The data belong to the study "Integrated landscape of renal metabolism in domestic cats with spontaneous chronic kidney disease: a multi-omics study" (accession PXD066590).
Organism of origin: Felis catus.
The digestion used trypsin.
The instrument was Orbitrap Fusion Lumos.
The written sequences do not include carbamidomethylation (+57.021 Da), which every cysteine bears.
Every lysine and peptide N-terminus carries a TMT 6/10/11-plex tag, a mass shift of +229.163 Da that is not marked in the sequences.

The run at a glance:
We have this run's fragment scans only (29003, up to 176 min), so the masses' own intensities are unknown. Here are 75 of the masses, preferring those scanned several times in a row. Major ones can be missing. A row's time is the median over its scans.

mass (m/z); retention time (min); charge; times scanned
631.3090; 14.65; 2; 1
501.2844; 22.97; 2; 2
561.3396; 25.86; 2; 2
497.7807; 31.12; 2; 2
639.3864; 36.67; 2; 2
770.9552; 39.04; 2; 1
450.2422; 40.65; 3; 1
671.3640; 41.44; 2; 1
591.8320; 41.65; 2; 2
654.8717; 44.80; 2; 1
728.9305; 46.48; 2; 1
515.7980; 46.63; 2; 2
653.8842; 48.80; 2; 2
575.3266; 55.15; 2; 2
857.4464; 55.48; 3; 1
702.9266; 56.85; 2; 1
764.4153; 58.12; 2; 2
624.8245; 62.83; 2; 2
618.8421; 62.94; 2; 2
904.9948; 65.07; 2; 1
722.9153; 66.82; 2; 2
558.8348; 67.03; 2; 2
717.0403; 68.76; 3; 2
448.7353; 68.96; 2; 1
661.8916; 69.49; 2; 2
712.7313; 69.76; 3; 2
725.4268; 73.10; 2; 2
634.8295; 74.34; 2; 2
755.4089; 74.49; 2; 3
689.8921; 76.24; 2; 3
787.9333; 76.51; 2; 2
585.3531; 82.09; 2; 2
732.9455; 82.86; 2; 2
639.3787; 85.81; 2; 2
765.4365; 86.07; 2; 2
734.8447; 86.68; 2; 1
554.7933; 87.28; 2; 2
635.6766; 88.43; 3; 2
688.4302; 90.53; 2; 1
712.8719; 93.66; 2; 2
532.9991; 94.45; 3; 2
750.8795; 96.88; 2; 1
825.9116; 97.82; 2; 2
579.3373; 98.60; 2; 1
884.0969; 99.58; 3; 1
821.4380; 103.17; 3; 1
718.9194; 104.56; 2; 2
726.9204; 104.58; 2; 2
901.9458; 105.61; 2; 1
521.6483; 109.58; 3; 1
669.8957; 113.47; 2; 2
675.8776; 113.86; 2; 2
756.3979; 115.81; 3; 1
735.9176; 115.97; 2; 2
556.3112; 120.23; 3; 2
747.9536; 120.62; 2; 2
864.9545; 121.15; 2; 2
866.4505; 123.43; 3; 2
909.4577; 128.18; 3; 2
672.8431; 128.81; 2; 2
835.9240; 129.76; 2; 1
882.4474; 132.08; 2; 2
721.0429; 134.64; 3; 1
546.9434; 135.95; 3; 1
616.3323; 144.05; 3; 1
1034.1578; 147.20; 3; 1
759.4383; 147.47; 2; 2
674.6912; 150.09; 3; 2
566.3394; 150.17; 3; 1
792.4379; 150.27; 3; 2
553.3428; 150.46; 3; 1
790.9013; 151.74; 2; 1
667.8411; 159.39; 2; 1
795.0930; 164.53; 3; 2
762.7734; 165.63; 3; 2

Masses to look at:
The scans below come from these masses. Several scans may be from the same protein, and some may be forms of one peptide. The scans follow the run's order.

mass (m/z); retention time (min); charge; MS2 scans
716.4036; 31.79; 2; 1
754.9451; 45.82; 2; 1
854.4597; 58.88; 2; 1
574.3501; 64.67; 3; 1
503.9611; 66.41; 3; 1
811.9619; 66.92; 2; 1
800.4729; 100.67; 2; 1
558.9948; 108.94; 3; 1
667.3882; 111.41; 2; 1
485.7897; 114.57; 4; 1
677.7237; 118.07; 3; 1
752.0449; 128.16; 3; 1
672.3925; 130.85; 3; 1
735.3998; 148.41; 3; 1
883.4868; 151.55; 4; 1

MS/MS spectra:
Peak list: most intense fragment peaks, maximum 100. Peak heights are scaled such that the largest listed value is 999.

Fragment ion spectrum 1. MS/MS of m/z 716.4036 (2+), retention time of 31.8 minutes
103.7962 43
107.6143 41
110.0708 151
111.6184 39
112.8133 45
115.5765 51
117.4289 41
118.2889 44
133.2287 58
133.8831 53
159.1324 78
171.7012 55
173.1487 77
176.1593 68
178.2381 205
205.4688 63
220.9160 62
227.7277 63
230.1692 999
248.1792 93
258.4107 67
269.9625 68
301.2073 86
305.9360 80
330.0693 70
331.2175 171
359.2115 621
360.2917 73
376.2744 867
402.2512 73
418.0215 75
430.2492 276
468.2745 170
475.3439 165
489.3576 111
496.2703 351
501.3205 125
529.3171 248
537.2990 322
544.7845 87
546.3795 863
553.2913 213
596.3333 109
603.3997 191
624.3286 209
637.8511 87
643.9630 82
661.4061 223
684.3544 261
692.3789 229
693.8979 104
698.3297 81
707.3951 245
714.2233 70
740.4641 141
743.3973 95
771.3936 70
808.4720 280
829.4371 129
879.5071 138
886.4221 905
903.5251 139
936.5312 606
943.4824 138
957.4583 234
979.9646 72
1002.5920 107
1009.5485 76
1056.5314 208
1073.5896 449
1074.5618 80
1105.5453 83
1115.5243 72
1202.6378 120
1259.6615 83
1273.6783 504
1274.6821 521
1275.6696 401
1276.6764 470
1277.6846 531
Sequence: EHGAFDAVK
Match confidence: confident, 99%
Peak assignments:
| m/z | ion |
|---|---|
| 110.07 | immonium H |
| 230.17 | whole tag |
| 331.22 | a1 |
| 359.21 | b1 |
| 376.27 | y1 |
| 468.27 | a2 |
| 475.34 | y2 |
| 496.27 | b2 |
| 537.30 | y8^2 |
| 546.38 | y3 |
| 553.29 | b3 |
| 596.33 | a4 |
| 624.33 | b4 |
| 661.41 | y4 |
| 707.40 | precursor-18^2 |
| 743.40 | a5 |
| 771.39 | b5 |
| 808.47 | y5 |
| 879.51 | y6 |
| 886.42 | b6 |
| 936.53 | y7 |
| 957.46 | b7 |
| 1056.53 | b8 |
| 1073.59 | y8 |

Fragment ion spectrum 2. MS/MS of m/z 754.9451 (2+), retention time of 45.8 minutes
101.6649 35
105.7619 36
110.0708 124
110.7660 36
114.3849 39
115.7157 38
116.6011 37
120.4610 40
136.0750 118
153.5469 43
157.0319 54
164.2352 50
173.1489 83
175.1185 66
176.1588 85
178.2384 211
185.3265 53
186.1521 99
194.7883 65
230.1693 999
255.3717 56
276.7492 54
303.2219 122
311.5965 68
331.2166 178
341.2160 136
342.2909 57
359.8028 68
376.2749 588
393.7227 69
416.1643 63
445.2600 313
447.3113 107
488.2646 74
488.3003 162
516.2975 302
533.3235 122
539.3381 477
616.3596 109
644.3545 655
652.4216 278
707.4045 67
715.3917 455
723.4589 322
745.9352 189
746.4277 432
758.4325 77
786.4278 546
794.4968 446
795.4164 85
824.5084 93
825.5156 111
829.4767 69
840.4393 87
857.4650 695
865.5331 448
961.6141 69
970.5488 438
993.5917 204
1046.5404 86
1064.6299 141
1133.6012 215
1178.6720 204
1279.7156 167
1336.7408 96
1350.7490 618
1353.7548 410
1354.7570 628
Sequence: TNAQAAALYK
Match confidence: confident, 99%
Peak assignments:
| m/z | ion |
|---|---|
| 136.08 | immonium Y |
| 230.17 | whole tag |
| 303.22 | a1 |
| 331.22 | b1 |
| 376.27 | y1 |
| 445.26 | b2 |
| 488.30 | a3 |
| 516.30 | b3 |
| 539.34 | y2 |
| 616.36 | a4 |
| 644.35 | b4 |
| 652.42 | y3 |
| 715.39 | b5 |
| 723.46 | y4 |
| 745.94 | precursor-18^2 |
| 746.43 | precursor-17^2 |
| 758.43 | a6 |
| 786.43 | b6 |
| 794.50 | y5 |
| 829.48 | a7 |
| 840.44 | b7-17 |
| 857.47 | b7 |
| 865.53 | y6 |
| 970.55 | b8 |
| 993.59 | y7 |
| 1064.63 | y8 |
| 1178.67 | y9 |

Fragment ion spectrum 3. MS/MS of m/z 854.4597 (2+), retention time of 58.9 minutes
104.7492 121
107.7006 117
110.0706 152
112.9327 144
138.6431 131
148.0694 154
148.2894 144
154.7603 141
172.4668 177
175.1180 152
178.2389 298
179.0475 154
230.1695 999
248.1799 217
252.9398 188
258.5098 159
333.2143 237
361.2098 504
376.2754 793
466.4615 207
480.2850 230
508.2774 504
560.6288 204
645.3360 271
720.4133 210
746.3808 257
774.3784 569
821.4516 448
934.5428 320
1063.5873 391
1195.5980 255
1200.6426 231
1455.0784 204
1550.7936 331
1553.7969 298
Sequence: MFHELTQTDK
Match confidence: confident, 99%
Peak assignments:
| m/z | ion |
|---|---|
| 110.07 | immonium H |
| 230.17 | whole tag |
| 333.21 | a1 |
| 361.21 | b1 |
| 376.28 | y1 |
| 480.29 | a2 |
| 508.28 | b2 |
| 645.34 | b3 |
| 720.41 | y4 |
| 746.38 | a4 |
| 774.38 | b4 |
| 821.45 | y5 |
| 934.54 | y6 |
| 1063.59 | y7 |
| 1200.64 | y8 |

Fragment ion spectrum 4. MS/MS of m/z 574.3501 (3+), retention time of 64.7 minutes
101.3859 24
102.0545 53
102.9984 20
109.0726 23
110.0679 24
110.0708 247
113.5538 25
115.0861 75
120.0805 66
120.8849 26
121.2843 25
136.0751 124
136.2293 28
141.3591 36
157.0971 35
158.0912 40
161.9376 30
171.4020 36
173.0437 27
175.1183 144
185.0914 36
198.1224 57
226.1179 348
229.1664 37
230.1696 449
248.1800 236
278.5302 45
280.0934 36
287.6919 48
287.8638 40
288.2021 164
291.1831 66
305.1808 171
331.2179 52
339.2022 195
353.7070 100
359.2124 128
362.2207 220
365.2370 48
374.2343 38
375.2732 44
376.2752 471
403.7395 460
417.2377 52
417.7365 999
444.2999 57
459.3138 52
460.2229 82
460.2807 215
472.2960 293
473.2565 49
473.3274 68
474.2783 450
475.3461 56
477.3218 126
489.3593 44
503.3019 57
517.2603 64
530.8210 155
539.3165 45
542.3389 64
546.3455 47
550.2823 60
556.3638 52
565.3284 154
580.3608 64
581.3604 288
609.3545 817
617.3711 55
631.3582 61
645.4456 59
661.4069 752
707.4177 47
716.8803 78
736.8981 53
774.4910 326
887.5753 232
Sequence: ELHPQLLSPTK
Match confidence: confident, 99%
Peak assignments:
| m/z | ion |
|---|---|
| 102.05 | immonium E |
| 110.07 | immonium H |
| 157.10 | internal SP-28 |
| 185.09 | internal SP |
| 198.12 | internal PQ-28 |
| 226.12 | internal PQ |
| 230.17 | whole tag |
| 287.69 | y3^2 |
| 305.18 | b3^2 |
| 331.22 | a1 |
| 339.20 | internal PQL |
| 353.71 | b4^2 |
| 359.21 | b1 |
| 376.28 | y1 |
| 417.74 | b5^2 |
| 459.31 | y2-18 |
| 472.30 | b2 |
| 474.28 | b6^2 |
| 477.32 | y2 |
| 530.82 | b7^2 |
| 539.32 | internal PQLLS |
| 556.36 | y3-18 |
| 565.33 | b8-18^2 |
| 581.36 | a3 |
| 609.35 | b3 |
| 661.41 | y4 |
| 774.49 | y5 |
| 887.58 | y6 |

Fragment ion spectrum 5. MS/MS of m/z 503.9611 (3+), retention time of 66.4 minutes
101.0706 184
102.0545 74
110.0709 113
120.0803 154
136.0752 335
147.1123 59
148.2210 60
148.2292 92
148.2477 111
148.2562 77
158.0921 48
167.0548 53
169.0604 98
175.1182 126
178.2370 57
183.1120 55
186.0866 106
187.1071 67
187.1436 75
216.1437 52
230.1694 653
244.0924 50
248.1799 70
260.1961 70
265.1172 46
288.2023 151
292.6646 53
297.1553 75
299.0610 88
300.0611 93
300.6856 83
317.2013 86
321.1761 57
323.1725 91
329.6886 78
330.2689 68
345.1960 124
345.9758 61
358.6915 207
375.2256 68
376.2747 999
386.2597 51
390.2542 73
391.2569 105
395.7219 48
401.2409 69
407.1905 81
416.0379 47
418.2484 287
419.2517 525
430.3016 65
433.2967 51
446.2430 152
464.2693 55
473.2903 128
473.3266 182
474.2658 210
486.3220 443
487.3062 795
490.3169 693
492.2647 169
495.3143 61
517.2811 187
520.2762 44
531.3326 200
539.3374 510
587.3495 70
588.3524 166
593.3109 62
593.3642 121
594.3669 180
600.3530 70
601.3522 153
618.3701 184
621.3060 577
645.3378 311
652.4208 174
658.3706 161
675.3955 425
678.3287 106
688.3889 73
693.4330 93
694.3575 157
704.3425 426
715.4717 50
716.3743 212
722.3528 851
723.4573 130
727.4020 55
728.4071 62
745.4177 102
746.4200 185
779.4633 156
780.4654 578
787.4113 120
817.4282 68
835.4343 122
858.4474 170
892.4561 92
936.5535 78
Compared with scan 2, the neutral mass is about 0.99 Da heavier. Recurring here: scan 2's y1, y2, y3 and y4. Moved by the same mass: scan 2's b2 to 446.24, b3 to 517.28, b4 to 645.34, b5 to 716.37, b6 to 787.41.
Sequence: TN(deam)AQAAALYK
Match confidence: confident, 98%
Peak assignments:
| m/z | ion |
|---|---|
| 101.07 | immonium Q |
| 136.08 | immonium Y |
| 230.17 | whole tag |
| 376.27 | y1 |
| 418.25 | a2 |
| 446.24 | b2 |
| 517.28 | b3 |
| 539.34 | y2 |
| 645.34 | b4 |
| 652.42 | y3 |
| 716.37 | b5 |
| 723.46 | y4 |
| 787.41 | b6 |
| 858.45 | b7 |

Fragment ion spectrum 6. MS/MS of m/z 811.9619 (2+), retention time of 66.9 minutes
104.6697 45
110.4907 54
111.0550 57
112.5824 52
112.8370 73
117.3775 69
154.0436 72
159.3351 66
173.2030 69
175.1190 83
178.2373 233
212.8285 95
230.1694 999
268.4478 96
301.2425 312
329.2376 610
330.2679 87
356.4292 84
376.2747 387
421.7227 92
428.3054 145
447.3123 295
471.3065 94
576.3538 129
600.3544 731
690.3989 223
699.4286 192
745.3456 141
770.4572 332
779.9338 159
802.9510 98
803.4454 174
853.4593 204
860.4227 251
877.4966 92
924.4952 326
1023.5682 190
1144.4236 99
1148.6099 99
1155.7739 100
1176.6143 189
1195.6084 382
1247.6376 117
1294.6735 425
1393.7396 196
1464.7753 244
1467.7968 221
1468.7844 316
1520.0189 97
Sequence: VVGDVAYNEAK
Match confidence: confident, 99%
Peak assignments:
| m/z | ion |
|---|---|
| 230.17 | whole tag |
| 301.24 | a1 |
| 329.24 | b1 |
| 376.27 | y1 |
| 428.31 | b2 |
| 447.31 | y2 |
| 576.35 | y3 |
| 600.35 | b4 |
| 690.40 | y4 |
| 699.43 | b5 |
| 770.46 | b6 |
| 802.95 | precursor-18^2 |
| 803.45 | precursor-17^2 |
| 853.46 | y5 |
| 924.50 | y6 |
| 1023.57 | y7 |
| 1148.61 | a9 |
| 1176.61 | b9 |
| 1195.61 | y9 |
| 1247.64 | b10 |
| 1294.67 | y10 |

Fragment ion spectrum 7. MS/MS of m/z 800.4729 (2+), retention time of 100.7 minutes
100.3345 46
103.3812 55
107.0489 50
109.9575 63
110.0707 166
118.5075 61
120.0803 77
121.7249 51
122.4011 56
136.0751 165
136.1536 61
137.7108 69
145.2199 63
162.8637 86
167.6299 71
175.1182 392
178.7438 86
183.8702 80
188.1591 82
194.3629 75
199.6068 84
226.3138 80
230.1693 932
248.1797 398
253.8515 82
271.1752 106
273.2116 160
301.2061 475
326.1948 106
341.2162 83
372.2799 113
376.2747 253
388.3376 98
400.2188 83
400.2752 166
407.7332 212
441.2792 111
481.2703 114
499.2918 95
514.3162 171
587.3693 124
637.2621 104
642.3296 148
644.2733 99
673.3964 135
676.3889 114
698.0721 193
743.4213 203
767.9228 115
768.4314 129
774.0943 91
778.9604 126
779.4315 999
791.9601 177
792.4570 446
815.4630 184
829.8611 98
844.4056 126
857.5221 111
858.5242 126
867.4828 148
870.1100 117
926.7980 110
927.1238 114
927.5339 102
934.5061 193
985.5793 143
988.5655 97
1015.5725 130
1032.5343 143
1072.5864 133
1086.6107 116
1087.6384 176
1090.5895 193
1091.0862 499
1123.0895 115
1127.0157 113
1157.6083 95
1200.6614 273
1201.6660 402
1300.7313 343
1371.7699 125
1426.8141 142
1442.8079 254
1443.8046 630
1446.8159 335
Sequence: AVNTQALSGAGILR
Match confidence: confident, 99%
Peak assignments:
| m/z | ion |
|---|---|
| 175.12 | y1 |
| 230.17 | whole tag |
| 271.18 | y2-17 |
| 273.21 | a1 |
| 301.21 | b1 |
| 372.28 | a2 |
| 400.28 | b2 |
| 441.28 | y4-17 |
| 514.32 | b3 |
| 673.40 | y7 |
| 743.42 | b5 |
| 791.96 | precursor-17^2 |
| 857.52 | y9 |
| 927.53 | b7 |
| 985.58 | y10 |
| 1086.61 | y11 |
| 1200.66 | y12 |
| 1201.67 | y12 isotope |

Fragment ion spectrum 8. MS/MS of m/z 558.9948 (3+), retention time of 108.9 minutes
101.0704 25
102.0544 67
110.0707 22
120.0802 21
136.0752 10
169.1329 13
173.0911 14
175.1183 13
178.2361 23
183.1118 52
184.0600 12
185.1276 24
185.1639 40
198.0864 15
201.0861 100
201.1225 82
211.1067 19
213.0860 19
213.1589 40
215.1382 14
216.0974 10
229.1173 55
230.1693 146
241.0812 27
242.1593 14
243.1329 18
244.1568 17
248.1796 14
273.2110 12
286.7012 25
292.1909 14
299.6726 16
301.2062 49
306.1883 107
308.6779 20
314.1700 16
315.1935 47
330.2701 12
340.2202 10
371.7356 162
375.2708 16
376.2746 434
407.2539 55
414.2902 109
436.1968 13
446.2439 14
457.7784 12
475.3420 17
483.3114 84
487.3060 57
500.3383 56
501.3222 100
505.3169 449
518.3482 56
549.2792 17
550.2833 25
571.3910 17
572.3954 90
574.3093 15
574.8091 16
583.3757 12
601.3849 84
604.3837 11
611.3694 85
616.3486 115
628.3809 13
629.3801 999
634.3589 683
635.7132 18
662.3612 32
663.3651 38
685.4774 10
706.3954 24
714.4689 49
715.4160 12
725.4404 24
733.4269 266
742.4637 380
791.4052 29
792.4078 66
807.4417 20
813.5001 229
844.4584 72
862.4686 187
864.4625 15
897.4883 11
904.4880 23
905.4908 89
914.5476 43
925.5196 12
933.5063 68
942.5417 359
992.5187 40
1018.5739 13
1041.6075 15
Sequence: ALSQLAEVEEK
Match confidence: confident, 99%
Peak assignments:
| m/z | ion |
|---|---|
| 101.07 | immonium Q |
| 102.05 | immonium E |
| 173.09 | internal AE-28 |
| 183.11 | internal LS-18 |
| 185.13 | internal LA |
| 198.09 | internal SQ-18 |
| 201.09 | internal AE |
| 201.12 | internal LS |
| 211.11 | internal EV-18 |
| 216.10 | internal SQ |
| 229.12 | internal EV |
| 230.17 | whole tag |
| 244.16 | y2-18^2 |
| 273.21 | a1 |
| 301.21 | b1 |
| 308.68 | y3-18^2 |
| 314.17 | internal LAE |
| 376.27 | y1 |
| 414.29 | b2 |
| 483.31 | b3-18 |
| 487.31 | y2-18 |
| 501.32 | b3 |
| 505.32 | y2 |
| 601.38 | a4 |
| 611.37 | b4-18 |
| 616.35 | y3-18 |
| 629.38 | b4 |
| 634.36 | y3 |
| 714.47 | a5 |
| 715.42 | y4-18 |
| 725.44 | b5-17 |
| 733.43 | y4 |
| 742.46 | b5 |
| 813.50 | b6 |
| 844.46 | y5-18 |
| 862.47 | y5 |
| 914.55 | a7 |
| 925.52 | b7-17 |
| 933.51 | y6 |
| 942.54 | b7 |
| 1041.61 | b8 |

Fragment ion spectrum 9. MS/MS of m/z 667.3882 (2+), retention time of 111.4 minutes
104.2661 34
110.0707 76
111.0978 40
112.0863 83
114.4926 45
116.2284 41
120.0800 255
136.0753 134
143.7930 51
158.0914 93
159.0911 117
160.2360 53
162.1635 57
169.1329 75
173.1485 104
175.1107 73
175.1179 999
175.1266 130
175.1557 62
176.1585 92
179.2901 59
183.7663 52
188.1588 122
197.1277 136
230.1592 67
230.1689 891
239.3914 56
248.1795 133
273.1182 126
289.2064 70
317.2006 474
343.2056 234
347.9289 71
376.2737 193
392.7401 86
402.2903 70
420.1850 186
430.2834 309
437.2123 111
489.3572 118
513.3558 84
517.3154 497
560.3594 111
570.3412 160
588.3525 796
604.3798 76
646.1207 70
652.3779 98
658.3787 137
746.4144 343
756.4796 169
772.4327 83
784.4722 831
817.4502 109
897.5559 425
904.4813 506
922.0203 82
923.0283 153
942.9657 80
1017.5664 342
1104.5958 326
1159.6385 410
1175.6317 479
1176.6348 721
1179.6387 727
Sequence: SISAPVIFDR
Match confidence: confident, 99%
Peak assignments:
| m/z | ion |
|---|---|
| 112.09 | immonium R-17 |
| 120.08 | immonium F |
| 158.09 | y1-17 |
| 169.13 | internal PV-28 |
| 175.12 | y1 |
| 197.13 | internal PV |
| 230.17 | whole tag |
| 273.12 | y2-17 |
| 289.21 | a1 |
| 317.20 | b1 |
| 402.29 | a2 |
| 420.19 | y3-17 |
| 430.28 | b2 |
| 437.21 | y3 |
| 517.32 | b3 |
| 560.36 | a4 |
| 570.34 | b4-18 |
| 588.35 | b4 |
| 658.38 | precursor-18^2 |
| 746.41 | y6 |
| 756.48 | a6 |
| 784.47 | b6 |
| 817.45 | y7 |
| 897.56 | b7 |
| 904.48 | y8 |
| 1017.57 | y9 |
| 1159.64 | b9 |

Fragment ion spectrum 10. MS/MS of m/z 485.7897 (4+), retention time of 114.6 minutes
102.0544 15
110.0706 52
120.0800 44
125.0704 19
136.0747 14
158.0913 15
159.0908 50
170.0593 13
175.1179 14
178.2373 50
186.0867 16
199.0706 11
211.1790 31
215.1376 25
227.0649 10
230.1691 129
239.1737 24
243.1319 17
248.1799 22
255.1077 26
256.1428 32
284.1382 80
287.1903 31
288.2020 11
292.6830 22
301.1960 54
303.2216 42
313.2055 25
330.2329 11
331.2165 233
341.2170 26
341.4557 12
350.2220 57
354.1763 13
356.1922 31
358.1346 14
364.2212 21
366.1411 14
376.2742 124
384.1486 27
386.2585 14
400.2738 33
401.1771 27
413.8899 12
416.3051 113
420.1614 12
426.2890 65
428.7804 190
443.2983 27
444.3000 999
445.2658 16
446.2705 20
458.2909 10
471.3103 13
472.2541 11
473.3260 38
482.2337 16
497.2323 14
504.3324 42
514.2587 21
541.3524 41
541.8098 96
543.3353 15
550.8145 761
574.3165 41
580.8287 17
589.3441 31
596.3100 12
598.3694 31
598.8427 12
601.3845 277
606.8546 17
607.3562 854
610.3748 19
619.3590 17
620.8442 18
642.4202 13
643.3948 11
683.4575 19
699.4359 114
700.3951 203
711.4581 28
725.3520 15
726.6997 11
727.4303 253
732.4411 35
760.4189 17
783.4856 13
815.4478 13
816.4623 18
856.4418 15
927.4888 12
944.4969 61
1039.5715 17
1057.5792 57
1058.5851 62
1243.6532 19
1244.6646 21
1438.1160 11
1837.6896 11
Sequence: TIPWLEDRVPQK
Match confidence: confident, 99%
Peak assignments:
| m/z | ion |
|---|---|
| 102.05 | immonium E |
| 159.09 | immonium W |
| 215.14 | internal LE-28 |
| 230.17 | whole tag |
| 243.13 | internal LE |
| 256.14 | internal PW-28 |
| 284.14 | internal PW |
| 292.68 | y3-17^2 |
| 301.20 | y3^2 |
| 303.22 | a1 |
| 331.22 | b1 |
| 376.27 | y1 |
| 401.18 | internal EDR |
| 416.31 | a2 |
| 426.29 | b2-18 |
| 428.78 | y5^2 |
| 444.30 | b2 |
| 504.33 | y2 |
| 514.26 | internal LEDR |
| 541.35 | b3 |
| 541.81 | y7-18^2 |
| 550.81 | y7^2 |
| 598.84 | y8-17^2 |
| 601.38 | y3 |
| 607.36 | y8^2 |
| 620.84 | b8^2 |
| 699.44 | a4 |
| 700.40 | y9^2 |
| 727.43 | b4 |

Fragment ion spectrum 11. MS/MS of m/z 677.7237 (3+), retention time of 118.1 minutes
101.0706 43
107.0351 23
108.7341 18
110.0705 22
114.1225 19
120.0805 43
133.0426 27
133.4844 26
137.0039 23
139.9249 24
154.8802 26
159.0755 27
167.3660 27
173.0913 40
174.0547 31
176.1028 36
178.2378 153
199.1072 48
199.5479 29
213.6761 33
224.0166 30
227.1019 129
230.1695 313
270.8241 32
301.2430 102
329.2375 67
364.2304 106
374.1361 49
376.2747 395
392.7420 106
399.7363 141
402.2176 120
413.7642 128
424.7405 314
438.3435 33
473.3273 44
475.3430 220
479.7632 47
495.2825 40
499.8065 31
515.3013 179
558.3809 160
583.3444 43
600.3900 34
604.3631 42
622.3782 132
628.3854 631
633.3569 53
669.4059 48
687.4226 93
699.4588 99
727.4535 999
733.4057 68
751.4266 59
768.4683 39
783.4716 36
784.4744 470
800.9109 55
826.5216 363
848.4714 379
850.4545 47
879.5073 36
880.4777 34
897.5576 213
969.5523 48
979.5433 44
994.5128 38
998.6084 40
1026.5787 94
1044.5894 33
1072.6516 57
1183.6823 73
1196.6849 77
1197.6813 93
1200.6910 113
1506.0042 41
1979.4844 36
Sequence: GDILVVATGQPEM(ox)VK
Match confidence: confident, 99%
Peak assignments:
| m/z | ion |
|---|---|
| 101.07 | immonium Q |
| 159.08 | internal TG |
| 173.09 | internal AT |
| 199.11 | internal PE-28 |
| 227.10 | internal PE |
| 230.17 | whole tag |
| 374.14 | internal PEM(ox) |
| 376.27 | y1 |
| 392.74 | y5-64^2 |
| 402.22 | b2 |
| 424.74 | y5^2 |
| 475.34 | y2 |
| 479.76 | y6-18^2 |
| 515.30 | b3 |
| 558.38 | y3-64 |
| 600.39 | a4 |
| 622.38 | y3 |
| 628.39 | b4 |
| 687.42 | y4-64 |
| 699.46 | a5 |
| 727.45 | b5 |
| 733.41 | y4-18 |
| 751.43 | y4 |
| 784.47 | y5-64 |
| 826.52 | b6 |
| 848.47 | y5 |
| 897.56 | b7 |
| 969.55 | y7-64 |
| 998.61 | b8 |
| 1183.68 | b10 |
Likely co-fragmented peptide: VFQEFVK [z=2] - b3 604.36, y5 879.51, b5 880.48, b6 979.54, y6 1026.58

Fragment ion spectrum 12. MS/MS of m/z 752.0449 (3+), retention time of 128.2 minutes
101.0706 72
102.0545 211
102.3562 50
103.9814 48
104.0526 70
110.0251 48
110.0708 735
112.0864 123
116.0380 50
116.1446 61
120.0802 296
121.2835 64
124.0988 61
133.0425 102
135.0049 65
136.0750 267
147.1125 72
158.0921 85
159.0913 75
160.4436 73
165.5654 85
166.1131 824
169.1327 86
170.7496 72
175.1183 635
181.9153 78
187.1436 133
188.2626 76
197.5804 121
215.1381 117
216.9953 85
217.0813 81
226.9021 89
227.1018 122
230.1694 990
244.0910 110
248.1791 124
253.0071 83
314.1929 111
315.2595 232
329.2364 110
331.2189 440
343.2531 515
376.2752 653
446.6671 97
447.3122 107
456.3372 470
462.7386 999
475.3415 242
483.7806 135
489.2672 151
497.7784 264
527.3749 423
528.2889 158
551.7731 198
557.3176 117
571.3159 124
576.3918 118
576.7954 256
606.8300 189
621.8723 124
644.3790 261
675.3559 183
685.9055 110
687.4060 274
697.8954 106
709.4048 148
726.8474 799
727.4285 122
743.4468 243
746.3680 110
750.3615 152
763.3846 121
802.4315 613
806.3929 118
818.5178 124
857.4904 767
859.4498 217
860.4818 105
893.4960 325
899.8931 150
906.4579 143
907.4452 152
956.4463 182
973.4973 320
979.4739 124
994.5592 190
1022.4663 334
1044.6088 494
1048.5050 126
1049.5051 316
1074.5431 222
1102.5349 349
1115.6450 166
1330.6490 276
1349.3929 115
Sequence: LLACDGNEIDTMFVDRR
Match confidence: confident, 99%
Peak assignments:
| m/z | ion |
|---|---|
| 102.05 | immonium E |
| 104.05 | immonium M |
| 112.09 | immonium R-17 |
| 120.08 | immonium F |
| 133.04 | immonium C(cam) |
| 158.09 | y1-17 |
| 166.11 | y2^2 |
| 175.12 | y1 |
| 217.08 | internal DT |
| 230.17 | whole tag |
| 244.09 | internal NE |
| 314.19 | y2-17 |
| 315.26 | a1 |
| 331.22 | y2 |
| 343.25 | b1 |
| 456.34 | b2 |
| 462.74 | y7^2 |
| 527.37 | b3 |
| 528.29 | y4-17 |
| 576.80 | y9^2 |
| 675.36 | y5-17 |
| 687.41 | b4 |
| 726.85 | y12^2 |
| 746.37 | precursor-17^3 |
| 802.43 | b5 |
| 806.39 | y6-17 |
| 859.45 | b6 |
| 899.89 | y15^2 |
| 906.46 | y7-18 |
| 907.45 | y7-17 |
| 973.50 | b7 |
| 1022.47 | y8-17 |
| 1074.54 | a8 |
| 1102.53 | b8 |
| 1330.65 | b10 |
Likely co-fragmented peptide: VSLDVNHFAPEELTVK [z=3] - y1 376.28, y2 475.34, y3 576.39, b4 644.38, b5 743.45, y5 818.52, b6 857.49, y7 1044.61, y8 1115.65

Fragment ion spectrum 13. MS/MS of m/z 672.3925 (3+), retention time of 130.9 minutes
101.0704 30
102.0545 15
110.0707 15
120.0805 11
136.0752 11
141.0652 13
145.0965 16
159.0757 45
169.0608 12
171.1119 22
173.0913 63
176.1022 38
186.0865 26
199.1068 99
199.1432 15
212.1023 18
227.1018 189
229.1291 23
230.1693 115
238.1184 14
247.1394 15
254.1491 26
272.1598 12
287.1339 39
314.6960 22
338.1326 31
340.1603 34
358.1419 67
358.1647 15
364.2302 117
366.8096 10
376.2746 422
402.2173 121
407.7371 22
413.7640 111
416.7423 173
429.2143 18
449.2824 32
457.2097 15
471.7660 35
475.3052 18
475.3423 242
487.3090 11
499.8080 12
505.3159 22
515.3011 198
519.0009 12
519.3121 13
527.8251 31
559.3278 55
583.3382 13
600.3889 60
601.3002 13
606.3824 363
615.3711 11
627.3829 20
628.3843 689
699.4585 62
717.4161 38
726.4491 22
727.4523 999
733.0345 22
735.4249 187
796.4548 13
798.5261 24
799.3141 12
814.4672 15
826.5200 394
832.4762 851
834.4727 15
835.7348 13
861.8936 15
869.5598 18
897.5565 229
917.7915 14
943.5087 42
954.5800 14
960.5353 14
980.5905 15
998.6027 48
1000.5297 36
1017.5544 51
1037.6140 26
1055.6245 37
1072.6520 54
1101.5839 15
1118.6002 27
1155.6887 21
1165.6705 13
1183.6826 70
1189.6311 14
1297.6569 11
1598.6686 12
Relative to scan 11, this peptide measures about 15.99 Da lighter. Recurring here: that scan's b4, b5, b6, b7, b8, b10, y1 and y2. Moved by the same mass, divided by the ion's charge: that scan's y3 to 606.38, y4 to 735.42, y5 to 832.48, y5^2 to 416.74.
Sequence: GDILVVATGQPEMVK
Match confidence: confident, 99%
Peak assignments:
| m/z | ion |
|---|---|
| 101.07 | immonium Q |
| 102.05 | immonium E |
| 141.07 | internal TG-18 |
| 145.10 | internal AT-28 |
| 159.08 | internal TG |
| 171.11 | internal VA |
| 173.09 | internal AT |
| 186.09 | internal GQ |
| 199.11 | internal PE-28 |
| 199.14 | internal VV |
| 227.10 | internal PE |
| 230.17 | whole tag |
| 254.15 | internal VAT-18 |
| 272.16 | internal VAT |
| 287.13 | internal TGQ |
| 358.14 | internal PEM |
| 376.27 | y1 |
| 402.22 | b2 |
| 407.74 | y5-18^2 |
| 416.74 | y5^2 |
| 457.21 | internal PEMV |
| 471.77 | y6-18^2 |
| 475.34 | y2 |
| 487.31 | a3 |
| 515.30 | b3 |
| 600.39 | a4 |
| 606.38 | y3 |
| 628.38 | b4 |
| 699.46 | a5 |
| 717.42 | y4-18 |
| 727.45 | b5 |
| 735.42 | y4 |
| 798.53 | a6 |
| 814.47 | y5-18 |
| 826.52 | b6 |
| 832.48 | y5 |
| 869.56 | a7 |
| 897.56 | b7 |
| 943.51 | y6-17 |
| 960.54 | y6 |
| 980.59 | b8-18 |
| 998.60 | b8 |
| 1000.53 | y7-17 |
| 1017.55 | y7 |
| 1037.61 | b9-18 |
| 1055.62 | b9 |
| 1101.58 | y8-17 |
| 1118.60 | y8 |
| 1155.69 | a10 |
| 1165.67 | b10-18 |
| 1183.68 | b10 |
| 1189.63 | y9 |

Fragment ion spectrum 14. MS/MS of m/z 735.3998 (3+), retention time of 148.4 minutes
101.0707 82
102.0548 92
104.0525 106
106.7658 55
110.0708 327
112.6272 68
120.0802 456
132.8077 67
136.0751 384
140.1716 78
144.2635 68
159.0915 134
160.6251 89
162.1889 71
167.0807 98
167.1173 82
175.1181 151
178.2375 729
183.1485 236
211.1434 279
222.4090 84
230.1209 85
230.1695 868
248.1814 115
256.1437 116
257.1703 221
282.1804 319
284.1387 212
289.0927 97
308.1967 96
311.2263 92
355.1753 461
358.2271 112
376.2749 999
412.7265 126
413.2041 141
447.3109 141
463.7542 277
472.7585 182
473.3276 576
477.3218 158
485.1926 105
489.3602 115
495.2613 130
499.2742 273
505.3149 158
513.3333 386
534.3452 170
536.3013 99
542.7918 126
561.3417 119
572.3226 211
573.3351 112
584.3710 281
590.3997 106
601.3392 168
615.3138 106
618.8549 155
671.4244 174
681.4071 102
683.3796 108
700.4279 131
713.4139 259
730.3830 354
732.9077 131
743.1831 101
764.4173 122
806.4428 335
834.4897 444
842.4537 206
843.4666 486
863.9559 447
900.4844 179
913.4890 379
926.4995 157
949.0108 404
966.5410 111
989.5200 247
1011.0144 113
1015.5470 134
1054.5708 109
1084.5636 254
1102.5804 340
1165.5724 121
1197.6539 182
Sequence: ELEELTASLFEEAHK
Match confidence: confident, 99%
Peak assignments:
| m/z | ion |
|---|---|
| 102.05 | immonium E |
| 110.07 | immonium H |
| 120.08 | immonium F |
| 230.17 | whole tag |
| 257.17 | y2^2 |
| 376.27 | y1 |
| 412.73 | y5-18^2 |
| 495.26 | y6^2 |
| 513.33 | y2 |
| 584.37 | y3 |
| 601.34 | b3 |
| 713.41 | y4 |
| 730.38 | b4 |
| 842.45 | y5 |
| 843.47 | b5 |
| 926.50 | b6-18 |
| 989.52 | y6 |
| 1015.55 | b7 |
| 1084.56 | b8-18 |
| 1102.58 | b8 |
| 1197.65 | b9-18 |

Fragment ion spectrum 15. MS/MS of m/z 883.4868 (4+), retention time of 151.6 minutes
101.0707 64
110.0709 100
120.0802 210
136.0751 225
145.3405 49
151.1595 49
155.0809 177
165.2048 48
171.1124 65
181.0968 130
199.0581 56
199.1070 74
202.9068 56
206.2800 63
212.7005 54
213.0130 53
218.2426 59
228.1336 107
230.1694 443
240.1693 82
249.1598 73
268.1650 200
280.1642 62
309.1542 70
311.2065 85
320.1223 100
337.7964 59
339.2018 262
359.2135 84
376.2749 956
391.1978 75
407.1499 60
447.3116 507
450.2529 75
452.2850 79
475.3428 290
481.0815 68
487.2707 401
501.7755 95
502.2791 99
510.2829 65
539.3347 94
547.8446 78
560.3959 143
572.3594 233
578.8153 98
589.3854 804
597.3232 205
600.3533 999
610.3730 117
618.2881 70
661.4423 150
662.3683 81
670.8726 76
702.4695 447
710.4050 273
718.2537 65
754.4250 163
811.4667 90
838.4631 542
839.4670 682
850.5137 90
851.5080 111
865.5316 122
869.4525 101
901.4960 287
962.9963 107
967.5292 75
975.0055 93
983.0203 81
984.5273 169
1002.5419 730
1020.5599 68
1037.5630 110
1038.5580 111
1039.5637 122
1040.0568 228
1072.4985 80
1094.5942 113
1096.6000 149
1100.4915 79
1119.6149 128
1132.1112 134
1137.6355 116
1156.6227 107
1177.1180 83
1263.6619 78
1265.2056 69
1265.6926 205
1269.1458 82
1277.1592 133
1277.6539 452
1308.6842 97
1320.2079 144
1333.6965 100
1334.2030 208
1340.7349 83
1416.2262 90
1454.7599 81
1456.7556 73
Sequence: EQIPGFTPGLAILQVGDRDDSNLYINVK
Match confidence: confident, 99%
Peak assignments:
| m/z | ion |
|---|---|
| 101.07 | immonium Q |
| 120.08 | immonium F |
| 136.08 | immonium Y |
| 155.08 | internal PG |
| 171.11 | internal GL |
| 181.10 | internal TP-18 |
| 199.11 | internal TP |
| 228.13 | internal QV |
| 230.17 | whole tag |
| 268.17 | internal IPG |
| 339.20 | internal QIP |
| 359.21 | b1 |
| 376.27 | y1 |
| 391.20 | internal NLY |
| 452.29 | internal PGLAI |
| 475.34 | y2 |
| 487.27 | b2 |
| 572.36 | a3 |
| 589.39 | y3 |
| 600.35 | b3 |
| 702.47 | y4 |
| 754.43 | b5 |
| 865.53 | y5 |
| 869.45 | y13^2 |
| 901.50 | b6 |
| 983.02 | y15^2 |
| 984.53 | b7-18 |
| 1002.54 | b7 |
| 1039.56 | y16^2 |
| 1040.06 | y16^2 isotope |
| 1156.62 | b9 |
| 1265.21 | y21^2 |
| 1277.16 | b22^2 |
| 1333.70 | b23^2 |
| 1334.20 | b23^2 isotope |
| 1340.73 | b11 |
Likely co-fragmented peptide: GYFIQPTVFGDVQDGMTIAK [z=3] - y2 447.31, b2 450.25, y3 560.40, b3 597.32, y4 661.44, b4 710.41, b5 838.46

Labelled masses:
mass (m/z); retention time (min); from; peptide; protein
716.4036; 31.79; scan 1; EHGAFDAVK; MTHFD1
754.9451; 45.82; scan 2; TNAQAAALYK; CAPG
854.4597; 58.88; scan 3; MFHELTQTDK; MTHFD1
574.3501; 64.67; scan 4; ELHPQLLSPTK; RAB3IL1
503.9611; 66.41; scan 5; TN(deam)AQAAALYK; CAPG
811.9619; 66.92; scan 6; VVGDVAYNEAK; MTHFD1
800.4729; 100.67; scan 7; AVNTQALSGAGILR; SNX2
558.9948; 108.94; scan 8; ALSQLAEVEEK; SNX2
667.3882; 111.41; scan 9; SISAPVIFDR; SNX2
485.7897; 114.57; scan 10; TIPWLEDRVPQK; ACTN4
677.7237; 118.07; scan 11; GDILVVATGQPEM(ox)VK; MTHFD1
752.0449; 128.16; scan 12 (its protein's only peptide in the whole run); LLACDGNEIDTMFVDRR; ABHD16A (rests on one peptide)
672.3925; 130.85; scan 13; GDILVVATGQPEMVK; MTHFD1
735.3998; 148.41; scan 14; ELEELTASLFEEAHK; RAB3IL1
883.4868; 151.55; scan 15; EQIPGFTPGLAILQVGDRDDSNLYINVK; MTHFD1

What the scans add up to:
- Scans 1, 3, 6, 11, 13 and 15: 5 peptides of C-1-tetrahydrofolate synthase, cytoplasmic (MTHFD1, A0ABI8A560). These scans cover residues 29-56, 209-223, 252-262, 464-473 and 776-784 of its 935 residues.
- Scans 4 and 14: 2 peptides of GDP/GTP exchange factor Sec2 N-terminal domain-containing protein (RAB3IL1, A0ABI7ZVQ7). These scans cover residues 158-172 and 220-230 of its 481 residues.
- Scans 7, 8 and 9: 3 peptides of Sorting nexin-2 (SNX2, A0ABI7YB64). These scans cover residues 161-170, 314-327 and 407-417 of its 563 residues.